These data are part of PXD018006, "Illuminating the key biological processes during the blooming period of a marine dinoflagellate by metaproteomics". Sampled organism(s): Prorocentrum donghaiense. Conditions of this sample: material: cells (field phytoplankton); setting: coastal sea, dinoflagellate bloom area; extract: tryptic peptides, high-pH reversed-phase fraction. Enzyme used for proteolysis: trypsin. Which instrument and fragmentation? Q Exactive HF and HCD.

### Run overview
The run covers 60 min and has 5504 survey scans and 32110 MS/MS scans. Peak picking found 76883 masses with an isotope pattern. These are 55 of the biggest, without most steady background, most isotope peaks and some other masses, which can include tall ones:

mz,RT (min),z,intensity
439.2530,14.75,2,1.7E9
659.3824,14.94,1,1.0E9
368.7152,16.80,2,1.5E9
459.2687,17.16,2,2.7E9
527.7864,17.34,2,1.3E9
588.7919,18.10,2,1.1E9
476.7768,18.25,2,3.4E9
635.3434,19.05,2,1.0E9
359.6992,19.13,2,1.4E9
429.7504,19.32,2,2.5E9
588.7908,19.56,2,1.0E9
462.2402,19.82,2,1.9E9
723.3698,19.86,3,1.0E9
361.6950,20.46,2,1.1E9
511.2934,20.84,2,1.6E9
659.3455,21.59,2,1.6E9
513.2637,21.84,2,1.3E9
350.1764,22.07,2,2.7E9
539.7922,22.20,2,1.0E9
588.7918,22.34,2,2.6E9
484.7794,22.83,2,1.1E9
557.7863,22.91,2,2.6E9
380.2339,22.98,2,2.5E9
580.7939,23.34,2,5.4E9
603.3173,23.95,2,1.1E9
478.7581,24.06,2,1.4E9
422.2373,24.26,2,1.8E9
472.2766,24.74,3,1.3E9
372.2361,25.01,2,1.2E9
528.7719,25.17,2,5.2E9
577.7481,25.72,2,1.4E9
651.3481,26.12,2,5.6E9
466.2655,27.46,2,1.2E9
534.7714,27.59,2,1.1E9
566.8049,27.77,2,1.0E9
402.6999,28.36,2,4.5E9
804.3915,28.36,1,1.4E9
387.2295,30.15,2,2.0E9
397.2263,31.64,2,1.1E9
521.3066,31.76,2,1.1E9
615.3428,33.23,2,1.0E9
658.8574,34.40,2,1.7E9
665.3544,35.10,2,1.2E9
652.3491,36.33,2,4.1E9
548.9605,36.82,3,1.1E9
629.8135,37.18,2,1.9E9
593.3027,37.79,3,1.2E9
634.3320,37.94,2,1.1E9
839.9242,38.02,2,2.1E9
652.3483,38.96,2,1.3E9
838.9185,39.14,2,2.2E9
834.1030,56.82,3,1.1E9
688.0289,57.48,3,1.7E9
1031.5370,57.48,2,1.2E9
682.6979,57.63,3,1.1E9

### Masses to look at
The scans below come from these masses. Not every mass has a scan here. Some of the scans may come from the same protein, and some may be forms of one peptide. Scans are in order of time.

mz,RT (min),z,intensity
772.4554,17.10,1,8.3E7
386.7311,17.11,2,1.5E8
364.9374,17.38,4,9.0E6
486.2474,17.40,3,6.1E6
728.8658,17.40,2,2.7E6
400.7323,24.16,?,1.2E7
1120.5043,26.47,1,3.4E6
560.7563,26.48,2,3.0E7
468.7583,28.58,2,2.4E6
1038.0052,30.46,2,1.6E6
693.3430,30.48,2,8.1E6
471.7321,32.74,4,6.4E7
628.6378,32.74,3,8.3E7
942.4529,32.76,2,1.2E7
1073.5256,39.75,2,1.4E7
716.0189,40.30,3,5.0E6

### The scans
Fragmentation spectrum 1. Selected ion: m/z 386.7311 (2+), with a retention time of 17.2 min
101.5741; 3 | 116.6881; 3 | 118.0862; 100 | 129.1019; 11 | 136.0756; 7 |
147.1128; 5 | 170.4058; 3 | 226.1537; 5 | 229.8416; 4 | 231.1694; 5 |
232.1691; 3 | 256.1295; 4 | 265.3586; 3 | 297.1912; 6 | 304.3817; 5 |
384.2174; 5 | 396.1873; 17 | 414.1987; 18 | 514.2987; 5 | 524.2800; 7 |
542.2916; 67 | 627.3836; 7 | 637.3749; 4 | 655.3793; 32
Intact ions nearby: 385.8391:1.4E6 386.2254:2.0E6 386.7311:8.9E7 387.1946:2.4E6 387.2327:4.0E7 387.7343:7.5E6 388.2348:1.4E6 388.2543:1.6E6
Fragment assignments: y1 (118.09), y2 (231.17), b2 (226.15), b3 (297.19), b4 (384.22), b6 (542.29), b7 (655.38), b6-18 (524.28), b7-18 (637.37), a6 (514.30), a7 (627.38), PAS internal (256.13), PASSA internal (414.20)
Likeliest peptide: KPASSAIV - almost certain
Protein: Uncharacterized protein (PCOR1329_LOCUS38824, A0ABN9TG57, Prorocentrum cordatum)

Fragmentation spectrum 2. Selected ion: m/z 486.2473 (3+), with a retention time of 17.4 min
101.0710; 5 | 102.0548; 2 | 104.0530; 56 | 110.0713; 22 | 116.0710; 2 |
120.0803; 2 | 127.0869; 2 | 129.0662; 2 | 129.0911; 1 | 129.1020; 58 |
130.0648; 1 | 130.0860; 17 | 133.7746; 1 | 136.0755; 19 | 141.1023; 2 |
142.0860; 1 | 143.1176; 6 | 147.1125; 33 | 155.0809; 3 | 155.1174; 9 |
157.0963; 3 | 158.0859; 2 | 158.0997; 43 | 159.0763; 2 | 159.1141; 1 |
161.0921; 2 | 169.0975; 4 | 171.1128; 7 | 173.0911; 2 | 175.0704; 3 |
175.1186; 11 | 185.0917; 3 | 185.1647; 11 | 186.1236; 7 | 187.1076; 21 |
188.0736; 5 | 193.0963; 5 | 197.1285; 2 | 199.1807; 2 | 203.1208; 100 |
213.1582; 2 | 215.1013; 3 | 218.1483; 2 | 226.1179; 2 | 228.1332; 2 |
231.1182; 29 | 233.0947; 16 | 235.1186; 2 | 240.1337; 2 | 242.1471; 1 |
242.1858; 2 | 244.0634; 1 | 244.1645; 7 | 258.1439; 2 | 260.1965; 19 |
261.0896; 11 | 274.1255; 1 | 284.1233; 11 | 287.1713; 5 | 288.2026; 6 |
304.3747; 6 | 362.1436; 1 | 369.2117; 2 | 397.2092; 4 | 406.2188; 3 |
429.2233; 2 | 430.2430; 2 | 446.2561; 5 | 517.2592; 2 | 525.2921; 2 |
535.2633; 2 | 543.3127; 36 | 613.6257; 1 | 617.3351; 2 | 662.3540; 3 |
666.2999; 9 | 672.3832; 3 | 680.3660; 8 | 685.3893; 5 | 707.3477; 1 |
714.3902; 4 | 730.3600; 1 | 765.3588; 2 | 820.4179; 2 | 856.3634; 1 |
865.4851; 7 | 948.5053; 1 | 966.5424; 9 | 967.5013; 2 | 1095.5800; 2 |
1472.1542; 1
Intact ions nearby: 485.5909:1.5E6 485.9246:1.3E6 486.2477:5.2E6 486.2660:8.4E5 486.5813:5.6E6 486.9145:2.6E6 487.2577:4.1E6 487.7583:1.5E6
Fragment assignments: y1 (147.11), y2 (260.20), y4 (446.26), y5 (543.31), y6 (680.37), y8 (865.49), y9 (966.54), y10 (1095.58), b2 (231.12), y1-18 (129.10), y1-17 (130.09), y2-18 (242.19), y6-18 (662.35), a2 (203.12), PG-28 internal (127.09), PG internal (155.08), TG internal (159.08), GK internal (186.12), ME-28 internal (233.09), HP internal (235.12), ME internal (261.09), PGE internal (284.12), TGK internal (287.17), PGEL internal (397.21), E immonium (102.05), M immonium (104.05), H immonium (110.07)
Likeliest peptide: MVMETGKHPGELK - almost certain
Protein: Pyrroline-5-carboxylate reductase (PCOR1329_LOCUS69508, A0ABN9WQ09, Prorocentrum cordatum)

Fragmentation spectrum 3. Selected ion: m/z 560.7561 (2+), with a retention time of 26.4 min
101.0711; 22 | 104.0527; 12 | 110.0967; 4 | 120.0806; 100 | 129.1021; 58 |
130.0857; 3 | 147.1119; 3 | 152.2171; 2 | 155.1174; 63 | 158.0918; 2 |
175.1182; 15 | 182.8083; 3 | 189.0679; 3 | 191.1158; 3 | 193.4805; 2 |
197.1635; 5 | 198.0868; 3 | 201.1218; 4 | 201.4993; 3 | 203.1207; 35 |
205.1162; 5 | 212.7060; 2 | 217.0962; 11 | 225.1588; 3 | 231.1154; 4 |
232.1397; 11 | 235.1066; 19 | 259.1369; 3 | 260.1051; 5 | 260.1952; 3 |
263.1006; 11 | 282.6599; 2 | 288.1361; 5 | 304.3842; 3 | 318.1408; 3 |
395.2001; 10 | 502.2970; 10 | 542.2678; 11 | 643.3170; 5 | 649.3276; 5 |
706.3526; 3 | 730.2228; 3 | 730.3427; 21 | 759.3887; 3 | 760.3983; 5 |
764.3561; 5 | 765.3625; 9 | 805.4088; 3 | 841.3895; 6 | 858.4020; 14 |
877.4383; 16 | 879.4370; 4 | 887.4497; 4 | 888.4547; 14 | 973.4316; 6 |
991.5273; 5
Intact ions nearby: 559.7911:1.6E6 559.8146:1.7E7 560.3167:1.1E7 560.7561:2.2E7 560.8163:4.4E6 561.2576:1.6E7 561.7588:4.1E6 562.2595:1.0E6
Fragment assignments: y1 (175.12), y2 (232.14), y3 (395.20), y4 (542.27), y5 (643.32), y6 (730.34), y7 (858.40), y8 (973.43), b2 (263.10), y1-17 (158.09), y7-17 (841.39), a2 (235.11), Q immonium (101.07), F immonium (120.08)
Likeliest peptide: FDQSTFYGR - almost certain
Protein: Sidoreflexin (PCOR1329_LOCUS58042, A0ABN9VII3, Prorocentrum cordatum)

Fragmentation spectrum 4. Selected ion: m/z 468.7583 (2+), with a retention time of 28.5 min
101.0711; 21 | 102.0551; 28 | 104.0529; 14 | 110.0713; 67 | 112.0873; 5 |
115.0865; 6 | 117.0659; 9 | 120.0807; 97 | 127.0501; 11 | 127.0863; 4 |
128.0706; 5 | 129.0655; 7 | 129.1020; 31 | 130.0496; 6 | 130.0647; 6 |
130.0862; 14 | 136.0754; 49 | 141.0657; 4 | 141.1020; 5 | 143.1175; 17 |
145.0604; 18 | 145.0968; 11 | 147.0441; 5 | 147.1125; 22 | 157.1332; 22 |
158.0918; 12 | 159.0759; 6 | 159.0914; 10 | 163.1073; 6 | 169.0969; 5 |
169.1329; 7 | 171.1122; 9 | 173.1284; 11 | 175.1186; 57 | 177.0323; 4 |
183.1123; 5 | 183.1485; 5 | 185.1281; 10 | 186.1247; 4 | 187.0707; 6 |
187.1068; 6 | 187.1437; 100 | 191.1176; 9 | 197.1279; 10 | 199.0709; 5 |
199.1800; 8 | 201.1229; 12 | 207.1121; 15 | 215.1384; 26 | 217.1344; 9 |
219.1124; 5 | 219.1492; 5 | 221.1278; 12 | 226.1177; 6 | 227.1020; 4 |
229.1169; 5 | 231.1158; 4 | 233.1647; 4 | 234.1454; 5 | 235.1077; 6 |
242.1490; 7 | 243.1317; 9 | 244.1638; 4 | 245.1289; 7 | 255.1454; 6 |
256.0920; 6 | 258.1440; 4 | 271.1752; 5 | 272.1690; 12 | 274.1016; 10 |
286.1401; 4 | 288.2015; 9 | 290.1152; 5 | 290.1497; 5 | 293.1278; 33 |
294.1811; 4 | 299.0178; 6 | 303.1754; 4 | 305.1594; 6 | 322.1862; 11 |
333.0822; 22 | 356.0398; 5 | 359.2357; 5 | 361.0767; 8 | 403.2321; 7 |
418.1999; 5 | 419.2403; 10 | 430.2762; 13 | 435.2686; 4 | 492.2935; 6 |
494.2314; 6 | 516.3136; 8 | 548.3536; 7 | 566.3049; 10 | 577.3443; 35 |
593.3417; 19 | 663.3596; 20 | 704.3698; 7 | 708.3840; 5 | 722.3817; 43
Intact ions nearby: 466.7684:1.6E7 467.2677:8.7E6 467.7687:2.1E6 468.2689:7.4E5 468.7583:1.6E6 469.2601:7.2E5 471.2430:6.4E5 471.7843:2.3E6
Fragment assignments: y1 (175.12), y2 (322.19), y4 (492.29), y5 (593.34), y6 (722.38), b2 (215.14), y1-17 (158.09), y2-17 (305.16), y6-18 (704.37), b2-18 (197.13), a2 (187.14), E immonium (102.06), R-17 immonium (112.09), F immonium (120.08)
Likeliest peptide: TLETAVFR - more likely than not
Protein: Endonuclease/exonuclease/phosphatase domain-containing protein (PCOR1329_LOCUS27251, A0ABN9S7Q5, Prorocentrum cordatum), if the peptide is right

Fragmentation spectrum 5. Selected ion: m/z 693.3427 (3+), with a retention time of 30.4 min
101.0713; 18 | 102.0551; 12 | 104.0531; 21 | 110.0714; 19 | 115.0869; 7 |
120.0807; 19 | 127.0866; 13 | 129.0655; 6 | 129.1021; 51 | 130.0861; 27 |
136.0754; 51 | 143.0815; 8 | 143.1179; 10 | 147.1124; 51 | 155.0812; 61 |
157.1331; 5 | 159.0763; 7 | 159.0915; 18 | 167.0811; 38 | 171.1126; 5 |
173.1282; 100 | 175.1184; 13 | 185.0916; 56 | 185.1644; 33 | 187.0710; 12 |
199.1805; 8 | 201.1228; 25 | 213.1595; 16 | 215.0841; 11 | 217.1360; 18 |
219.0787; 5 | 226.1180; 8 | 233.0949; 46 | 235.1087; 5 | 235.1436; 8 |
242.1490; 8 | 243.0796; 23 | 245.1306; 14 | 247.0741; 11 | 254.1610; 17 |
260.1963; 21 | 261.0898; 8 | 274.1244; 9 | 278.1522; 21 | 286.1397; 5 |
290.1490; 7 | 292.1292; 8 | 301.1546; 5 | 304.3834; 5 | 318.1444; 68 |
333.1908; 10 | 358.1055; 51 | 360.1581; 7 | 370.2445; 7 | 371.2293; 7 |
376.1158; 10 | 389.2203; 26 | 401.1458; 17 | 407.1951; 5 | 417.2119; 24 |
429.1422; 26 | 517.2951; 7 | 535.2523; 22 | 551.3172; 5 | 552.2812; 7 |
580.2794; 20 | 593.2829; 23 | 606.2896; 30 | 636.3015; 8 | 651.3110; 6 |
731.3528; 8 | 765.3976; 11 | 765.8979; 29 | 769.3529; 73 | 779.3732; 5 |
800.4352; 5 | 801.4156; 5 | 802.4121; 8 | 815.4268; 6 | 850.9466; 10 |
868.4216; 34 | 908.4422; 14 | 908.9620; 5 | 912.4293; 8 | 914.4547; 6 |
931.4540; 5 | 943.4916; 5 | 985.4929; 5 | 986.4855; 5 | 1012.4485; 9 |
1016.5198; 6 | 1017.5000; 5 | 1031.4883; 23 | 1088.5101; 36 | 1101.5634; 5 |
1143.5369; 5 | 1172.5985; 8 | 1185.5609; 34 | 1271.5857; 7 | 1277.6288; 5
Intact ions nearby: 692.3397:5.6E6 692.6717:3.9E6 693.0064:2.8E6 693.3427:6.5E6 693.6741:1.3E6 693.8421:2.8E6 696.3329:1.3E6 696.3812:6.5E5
Fragment assignments: y1 (147.11), y2 (260.20), y4 (551.32), y7 (914.45), y8 (985.49), y13^2+ (765.40), b2 (261.09), b3 (376.12), y1-18 (129.10), y1-17 (130.09), y3-18 (370.24), y3-17 (371.23), b2-18 (243.08), b3-18 (358.11), b4-18 (429.14), b11-18 (1143.54), a1 (102.06), a2 (233.09), DAV internal (286.14), Q immonium (101.07), M immonium (104.05), H immonium (110.07), F immonium (120.08), Y immonium (136.08), y13^2+ isotope (765.90)
Likeliest peptide: EMDAVPRPGHADFTYQIK at M+3 - highly likely
Protein: Chorismate synthase (PCOR1329_LOCUS30406, A0ABN9SKW4, Prorocentrum cordatum)

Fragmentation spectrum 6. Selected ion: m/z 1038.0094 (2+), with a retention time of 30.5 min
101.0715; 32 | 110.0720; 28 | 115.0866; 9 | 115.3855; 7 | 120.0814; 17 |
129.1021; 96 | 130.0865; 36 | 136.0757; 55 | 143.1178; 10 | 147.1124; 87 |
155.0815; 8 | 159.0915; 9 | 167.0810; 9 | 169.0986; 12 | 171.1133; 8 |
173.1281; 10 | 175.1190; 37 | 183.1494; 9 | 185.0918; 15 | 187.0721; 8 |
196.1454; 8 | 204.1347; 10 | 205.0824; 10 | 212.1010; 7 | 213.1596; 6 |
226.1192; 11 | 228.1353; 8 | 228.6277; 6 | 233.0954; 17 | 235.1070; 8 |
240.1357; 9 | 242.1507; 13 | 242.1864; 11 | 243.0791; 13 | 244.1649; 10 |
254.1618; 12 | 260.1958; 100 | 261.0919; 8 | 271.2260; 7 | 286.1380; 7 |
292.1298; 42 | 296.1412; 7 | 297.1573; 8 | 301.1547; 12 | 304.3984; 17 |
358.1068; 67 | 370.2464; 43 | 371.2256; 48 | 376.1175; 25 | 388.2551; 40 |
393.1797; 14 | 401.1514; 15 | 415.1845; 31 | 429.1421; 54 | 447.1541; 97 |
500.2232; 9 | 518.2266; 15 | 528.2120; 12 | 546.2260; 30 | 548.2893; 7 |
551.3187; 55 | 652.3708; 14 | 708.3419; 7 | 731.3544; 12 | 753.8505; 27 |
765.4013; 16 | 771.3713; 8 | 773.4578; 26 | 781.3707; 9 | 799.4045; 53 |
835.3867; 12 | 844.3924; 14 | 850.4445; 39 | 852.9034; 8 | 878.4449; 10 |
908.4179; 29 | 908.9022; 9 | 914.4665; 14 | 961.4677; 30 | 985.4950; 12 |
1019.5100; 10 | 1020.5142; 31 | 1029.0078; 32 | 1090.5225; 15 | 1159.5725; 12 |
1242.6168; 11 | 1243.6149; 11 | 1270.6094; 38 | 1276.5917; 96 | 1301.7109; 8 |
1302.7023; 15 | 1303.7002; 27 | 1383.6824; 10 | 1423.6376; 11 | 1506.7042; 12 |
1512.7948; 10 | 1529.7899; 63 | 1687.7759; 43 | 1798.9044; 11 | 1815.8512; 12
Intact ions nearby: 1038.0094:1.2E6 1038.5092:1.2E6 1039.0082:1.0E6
Fragment assignments: y1 (147.11), y2 (260.20), y3 (388.26), y4 (551.32), y5 (652.37), y7 (914.47), y8 (985.50), y13 (1529.79), y13^2+ (765.40), y15^2+ (850.44), b2 (261.09), b3 (376.12), b4 (447.15), b5 (546.23), b10 (1090.52), b12 (1276.59), b13 (1423.64), b15 (1687.78), b15^2+ (844.39), b16^2+ (908.42), y1-18 (129.10), y1-17 (130.09), y2-18 (242.19), y3-18 (370.25), y3-17 (371.23), b2-18 (243.08), b3-18 (358.11), b4-18 (429.14), b5-18 (528.21), b7-18 (781.37), b14-18 (1506.70), b14-18^2+ (753.85), b15-18^2+ (835.39), a2 (233.10), a5 (518.23), parent-18^2+ (1029.01), AV-28 internal (143.12), PG internal (155.08), AV internal (171.11), DA internal (187.07), QI internal (242.15), PR internal (254.16), YQ internal (292.13), TYQ internal (393.18), Q immonium (101.07), H immonium (110.07), F immonium (120.08), Y immonium (136.08)
Likeliest peptide: EMDAVPRPGHADFTYQIK - highly likely
Protein: Chorismate synthase (PCOR1329_LOCUS30406, A0ABN9SKW4, Prorocentrum cordatum)

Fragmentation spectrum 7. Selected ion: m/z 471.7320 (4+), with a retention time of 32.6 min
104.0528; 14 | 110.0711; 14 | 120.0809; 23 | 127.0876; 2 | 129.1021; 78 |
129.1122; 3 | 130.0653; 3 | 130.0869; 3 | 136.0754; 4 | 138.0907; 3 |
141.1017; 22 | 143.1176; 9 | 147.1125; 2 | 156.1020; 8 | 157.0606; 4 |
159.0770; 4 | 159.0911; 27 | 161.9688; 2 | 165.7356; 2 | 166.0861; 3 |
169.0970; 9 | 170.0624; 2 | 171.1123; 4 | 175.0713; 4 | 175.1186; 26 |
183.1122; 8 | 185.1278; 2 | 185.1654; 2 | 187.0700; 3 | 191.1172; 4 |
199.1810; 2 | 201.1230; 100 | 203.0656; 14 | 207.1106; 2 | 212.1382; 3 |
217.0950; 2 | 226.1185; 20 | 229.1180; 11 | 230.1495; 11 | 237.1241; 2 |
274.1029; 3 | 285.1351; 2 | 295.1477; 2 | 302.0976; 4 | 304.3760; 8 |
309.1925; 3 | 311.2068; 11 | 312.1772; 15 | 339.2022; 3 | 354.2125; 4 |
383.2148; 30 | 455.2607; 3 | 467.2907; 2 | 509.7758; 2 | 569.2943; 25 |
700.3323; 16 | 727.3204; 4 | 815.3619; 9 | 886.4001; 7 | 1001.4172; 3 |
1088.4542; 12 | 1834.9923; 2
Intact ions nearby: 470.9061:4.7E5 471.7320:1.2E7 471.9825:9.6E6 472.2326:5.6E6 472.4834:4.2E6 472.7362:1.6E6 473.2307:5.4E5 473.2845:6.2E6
Fragment assignments: y1 (175.12), y2 (312.18), y3 (383.21), y4 (569.29), y5 (700.33), y6 (815.36), y7 (886.40), y8 (1001.42), y9 (1088.45), b2 (229.12), y2-17 (295.15), a2 (201.12), PA-28 internal (141.10), GL-28 internal (143.12), DA-28 internal (159.08), PA internal (169.10), GL internal (171.11), SD-28 internal (175.07), DA internal (187.07), SD internal (203.07), TK-18 internal (212.14), PAG internal (226.12), TK internal (230.15), SDA internal (274.10), DAD internal (302.10), PAGL internal (339.20), KPAG internal (354.21), M immonium (104.05), H immonium (110.07), R immonium (129.11), W immonium (159.09)
Likeliest peptide: DLTKPAGLSDADMWAHR - almost certain
Protein: Sidoreflexin (PCOR1329_LOCUS58042, A0ABN9VII3, Prorocentrum cordatum)

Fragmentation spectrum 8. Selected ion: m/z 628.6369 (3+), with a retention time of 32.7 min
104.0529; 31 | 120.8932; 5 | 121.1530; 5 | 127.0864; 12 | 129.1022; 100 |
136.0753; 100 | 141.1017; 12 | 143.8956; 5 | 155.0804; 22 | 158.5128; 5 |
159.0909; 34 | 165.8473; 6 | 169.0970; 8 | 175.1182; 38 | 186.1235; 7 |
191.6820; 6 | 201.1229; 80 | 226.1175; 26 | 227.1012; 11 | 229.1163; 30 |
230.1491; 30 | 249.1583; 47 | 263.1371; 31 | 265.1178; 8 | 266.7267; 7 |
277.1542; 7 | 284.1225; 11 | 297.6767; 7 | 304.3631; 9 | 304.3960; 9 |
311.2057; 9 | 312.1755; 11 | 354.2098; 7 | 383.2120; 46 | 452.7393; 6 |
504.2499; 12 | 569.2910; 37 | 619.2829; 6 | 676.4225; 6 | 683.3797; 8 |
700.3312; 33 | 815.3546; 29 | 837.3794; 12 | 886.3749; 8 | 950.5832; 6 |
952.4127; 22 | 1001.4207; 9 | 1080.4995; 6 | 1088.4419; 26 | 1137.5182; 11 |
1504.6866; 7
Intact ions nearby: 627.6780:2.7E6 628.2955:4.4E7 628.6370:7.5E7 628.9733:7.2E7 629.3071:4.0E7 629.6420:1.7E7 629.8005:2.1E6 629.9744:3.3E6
The same neutral mass as scan 7, in a different charge state and at about the same time. The peaks in common include scan 7's y1, y2, y3, y4, y5, y6, y8 and y9.
Fragment assignments: y1 (175.12), y2 (312.18), y3 (383.21), y4 (569.29), y5 (700.33), y6 (815.35), y8 (1001.42), y9 (1088.44), b2 (229.12), a2 (201.12), PAG internal (226.12), KPAG internal (354.21), M immonium (104.05), W immonium (159.09)
Likeliest peptide: DLTKPAGLSDADMWAHR - highly likely
Protein: Sidoreflexin (PCOR1329_LOCUS58042, A0ABN9VII3, Prorocentrum cordatum)

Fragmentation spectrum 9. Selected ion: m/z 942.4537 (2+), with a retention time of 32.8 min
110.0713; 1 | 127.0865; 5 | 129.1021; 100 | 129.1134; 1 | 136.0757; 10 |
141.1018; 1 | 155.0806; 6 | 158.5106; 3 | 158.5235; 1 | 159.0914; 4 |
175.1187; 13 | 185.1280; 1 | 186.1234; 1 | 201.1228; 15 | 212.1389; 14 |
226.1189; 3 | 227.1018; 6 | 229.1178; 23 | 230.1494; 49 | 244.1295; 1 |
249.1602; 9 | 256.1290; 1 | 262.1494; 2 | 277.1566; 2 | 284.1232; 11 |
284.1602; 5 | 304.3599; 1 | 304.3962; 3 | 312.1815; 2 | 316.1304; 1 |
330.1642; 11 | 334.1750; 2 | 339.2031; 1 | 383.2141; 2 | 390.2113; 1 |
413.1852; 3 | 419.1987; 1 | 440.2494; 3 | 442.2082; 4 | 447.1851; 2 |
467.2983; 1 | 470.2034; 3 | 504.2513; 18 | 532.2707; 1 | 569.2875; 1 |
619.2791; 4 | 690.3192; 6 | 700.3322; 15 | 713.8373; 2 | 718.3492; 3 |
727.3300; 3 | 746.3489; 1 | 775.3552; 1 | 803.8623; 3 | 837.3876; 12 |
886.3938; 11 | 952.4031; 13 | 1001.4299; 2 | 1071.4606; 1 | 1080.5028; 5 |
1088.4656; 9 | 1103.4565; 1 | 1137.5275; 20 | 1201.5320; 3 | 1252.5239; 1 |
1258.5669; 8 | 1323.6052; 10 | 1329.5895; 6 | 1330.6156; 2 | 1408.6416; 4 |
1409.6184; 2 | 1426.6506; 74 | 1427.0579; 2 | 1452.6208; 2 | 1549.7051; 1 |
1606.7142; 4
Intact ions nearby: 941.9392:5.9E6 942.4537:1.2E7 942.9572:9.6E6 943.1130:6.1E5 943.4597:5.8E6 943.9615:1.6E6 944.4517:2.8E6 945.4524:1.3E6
Same neutral mass as scan 8, at another charge and at about the same time. Shared peaks include that scan's b2, y1, y2, y3, y4, y5, y8 and y9.
Fragment assignments: y1 (175.12), y2 (312.18), y3 (383.21), y4 (569.29), y5 (700.33), y7 (886.39), y8 (1001.43), y9 (1088.47), y10 (1201.53), y11 (1258.57), y12 (1329.59), y13 (1426.65), y13^2+ (713.84), b2 (229.12), b3 (330.16), y13-18 (1408.64), y13-17 (1409.62), b4-18 (440.25), b8-17^2+ (390.21), a2 (201.12), PAG internal (226.12), PAGL internal (339.20), H immonium (110.07), R immonium (129.11), W immonium (159.09)
Likeliest peptide: DLTKPAGLSDADMWAHR - almost certain
Protein: Sidoreflexin (PCOR1329_LOCUS58042, A0ABN9VII3, Prorocentrum cordatum)

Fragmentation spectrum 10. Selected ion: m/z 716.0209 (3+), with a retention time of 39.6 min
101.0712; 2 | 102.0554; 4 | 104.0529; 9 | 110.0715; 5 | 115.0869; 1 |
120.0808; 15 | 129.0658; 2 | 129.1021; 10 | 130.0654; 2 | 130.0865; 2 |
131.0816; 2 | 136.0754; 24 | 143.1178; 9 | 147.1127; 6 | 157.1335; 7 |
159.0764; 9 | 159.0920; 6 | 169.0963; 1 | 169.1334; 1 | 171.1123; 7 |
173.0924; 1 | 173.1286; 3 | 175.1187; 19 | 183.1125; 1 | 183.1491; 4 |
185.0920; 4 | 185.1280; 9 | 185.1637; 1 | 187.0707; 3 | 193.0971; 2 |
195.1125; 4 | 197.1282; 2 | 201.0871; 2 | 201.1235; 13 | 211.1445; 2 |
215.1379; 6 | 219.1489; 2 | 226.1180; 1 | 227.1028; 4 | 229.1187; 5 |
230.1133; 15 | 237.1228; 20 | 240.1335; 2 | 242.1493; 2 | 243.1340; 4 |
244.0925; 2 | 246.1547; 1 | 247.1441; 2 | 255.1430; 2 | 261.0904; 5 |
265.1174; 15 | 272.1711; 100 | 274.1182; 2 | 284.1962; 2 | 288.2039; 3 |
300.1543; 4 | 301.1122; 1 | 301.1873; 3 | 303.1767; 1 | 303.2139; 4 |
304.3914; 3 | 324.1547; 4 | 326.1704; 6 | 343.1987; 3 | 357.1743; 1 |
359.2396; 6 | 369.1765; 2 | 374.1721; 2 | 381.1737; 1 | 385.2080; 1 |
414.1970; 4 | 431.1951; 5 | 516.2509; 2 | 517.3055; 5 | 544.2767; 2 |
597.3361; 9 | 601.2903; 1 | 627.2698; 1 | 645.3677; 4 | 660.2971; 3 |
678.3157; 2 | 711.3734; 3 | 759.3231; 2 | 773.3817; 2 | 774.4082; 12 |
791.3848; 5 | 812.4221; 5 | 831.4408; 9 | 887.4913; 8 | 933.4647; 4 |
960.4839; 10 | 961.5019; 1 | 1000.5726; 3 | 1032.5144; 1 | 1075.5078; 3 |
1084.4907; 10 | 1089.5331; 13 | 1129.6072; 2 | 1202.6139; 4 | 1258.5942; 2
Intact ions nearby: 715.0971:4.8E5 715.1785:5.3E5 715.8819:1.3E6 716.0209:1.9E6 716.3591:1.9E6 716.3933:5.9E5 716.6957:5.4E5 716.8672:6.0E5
Fragment assignments: y1 (175.12), y2 (272.17), y5 (597.34), y6 (711.37), y7 (812.42), y9 (1032.51), y11 (1258.59), b2 (265.12), b7 (678.32), b8 (791.38), y2-17 (255.14), b7-18 (660.30), b8-18 (773.38), a2 (237.12), GGE internal (244.09), GEL internal (300.15), GGGE internal (301.11), PPE internal (324.15), PLD internal (326.17), GGEL internal (357.17), PPEG internal (381.17), E immonium (102.06), Y immonium (136.08)
Likeliest peptide: TYIGGGELPPEGYTNPLDPR - almost certain
Protein: Uncharacterized protein (PCOR1329_LOCUS38824, A0ABN9TG57, Prorocentrum cordatum)

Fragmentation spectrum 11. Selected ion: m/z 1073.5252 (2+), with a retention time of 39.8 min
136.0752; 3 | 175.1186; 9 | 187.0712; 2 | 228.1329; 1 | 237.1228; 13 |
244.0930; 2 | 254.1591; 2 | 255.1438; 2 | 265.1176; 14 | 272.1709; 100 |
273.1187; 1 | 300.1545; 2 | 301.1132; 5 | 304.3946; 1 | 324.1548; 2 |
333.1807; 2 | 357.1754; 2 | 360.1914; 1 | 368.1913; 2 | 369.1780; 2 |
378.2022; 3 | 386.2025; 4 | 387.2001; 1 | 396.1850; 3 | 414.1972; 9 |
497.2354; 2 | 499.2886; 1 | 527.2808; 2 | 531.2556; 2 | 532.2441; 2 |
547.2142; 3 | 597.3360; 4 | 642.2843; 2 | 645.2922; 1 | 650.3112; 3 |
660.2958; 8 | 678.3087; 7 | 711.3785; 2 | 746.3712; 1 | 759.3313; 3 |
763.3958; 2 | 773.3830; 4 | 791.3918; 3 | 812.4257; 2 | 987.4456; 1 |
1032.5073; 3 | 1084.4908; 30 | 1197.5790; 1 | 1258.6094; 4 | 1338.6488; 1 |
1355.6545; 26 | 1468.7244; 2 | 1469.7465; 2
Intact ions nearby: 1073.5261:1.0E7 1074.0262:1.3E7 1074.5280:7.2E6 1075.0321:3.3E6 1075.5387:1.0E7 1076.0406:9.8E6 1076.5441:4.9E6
The same neutral mass as scan 10, in a different charge state and at about the same time. Shared peaks include that scan's b8, y1, y2, y5, y6, y7, y9 and y11.
Fragment assignments: y1 (175.12), y2 (272.17), y3 (387.20), y5 (597.34), y6 (711.38), y7 (812.43), y9 (1032.51), y11 (1258.61), y12 (1355.65), b2 (265.12), b3 (378.20), b7 (678.31), b8 (791.39), y2-18 (254.16), y2-17 (255.14), b3-18 (360.19), b6-18 (531.26), b7-18 (660.30), b8-18 (773.38), a2 (237.12), a7 (650.31), a8 (763.40), GE internal (187.07), IGG internal (228.13), GGE internal (244.09), GEL internal (300.15), GGGE internal (301.11), PPE internal (324.15), GGEL internal (357.18), Y immonium (136.08)
Likeliest peptide: TYIGGGELPPEGYTNPLDPR - almost certain
Protein: Uncharacterized protein (PCOR1329_LOCUS38824, A0ABN9TG57, Prorocentrum cordatum)

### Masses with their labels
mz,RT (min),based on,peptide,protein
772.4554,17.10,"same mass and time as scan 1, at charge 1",KPASSAIV,Uncharacterized protein (A0ABN9TG57)
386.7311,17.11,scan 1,KPASSAIV,Uncharacterized protein (A0ABN9TG57)
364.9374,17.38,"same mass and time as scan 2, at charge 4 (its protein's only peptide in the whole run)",MVMETGKHPGELK,Pyrroline-5-carboxylate reductase (A0ABN9WQ09) (rests on one peptide)
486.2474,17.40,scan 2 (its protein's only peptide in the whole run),MVMETGKHPGELK,Pyrroline-5-carboxylate reductase (A0ABN9WQ09) (rests on one peptide)
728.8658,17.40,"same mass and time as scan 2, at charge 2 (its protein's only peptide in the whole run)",MVMETGKHPGELK,Pyrroline-5-carboxylate reductase (A0ABN9WQ09) (rests on one peptide)
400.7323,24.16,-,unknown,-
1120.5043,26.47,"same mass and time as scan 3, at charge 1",FDQSTFYGR,Sidoreflexin (A0ABN9VII3)
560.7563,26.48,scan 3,FDQSTFYGR,Sidoreflexin (A0ABN9VII3)
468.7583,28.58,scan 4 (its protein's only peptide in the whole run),TLETAVFR (uncertain),"Endonuclease/exonuclease/phosphatase domain-containing protein (A0ABN9S7Q5), if the peptide is right (rests on one peptide)"
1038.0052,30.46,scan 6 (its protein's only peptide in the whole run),EMDAVPRPGHADFTYQIK,Chorismate synthase (A0ABN9SKW4) (rests on one peptide)
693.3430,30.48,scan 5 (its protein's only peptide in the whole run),EMDAVPRPGHADFTYQIK at M+3,Chorismate synthase (A0ABN9SKW4) (rests on one peptide)
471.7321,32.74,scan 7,DLTKPAGLSDADMWAHR,Sidoreflexin (A0ABN9VII3)
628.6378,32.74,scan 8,DLTKPAGLSDADMWAHR,Sidoreflexin (A0ABN9VII3)
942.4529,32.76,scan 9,DLTKPAGLSDADMWAHR,Sidoreflexin (A0ABN9VII3)
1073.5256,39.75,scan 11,TYIGGGELPPEGYTNPLDPR,Uncharacterized protein (A0ABN9TG57)
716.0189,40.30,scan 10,TYIGGGELPPEGYTNPLDPR,Uncharacterized protein (A0ABN9TG57)

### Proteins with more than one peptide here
- Scans 1, 10 and 11: 2 peptides of Uncharacterized protein (PCOR1329_LOCUS38824, A0ABN9TG57, Prorocentrum cordatum). These scans cover residues 485-504 and 527-534 of its 534 residues.
- Scans 3, 7, 8 and 9: 2 peptides of Sidoreflexin (PCOR1329_LOCUS58042, A0ABN9VII3, Prorocentrum cordatum). These scans cover residues 88-96 and 129-145 of its 394 residues.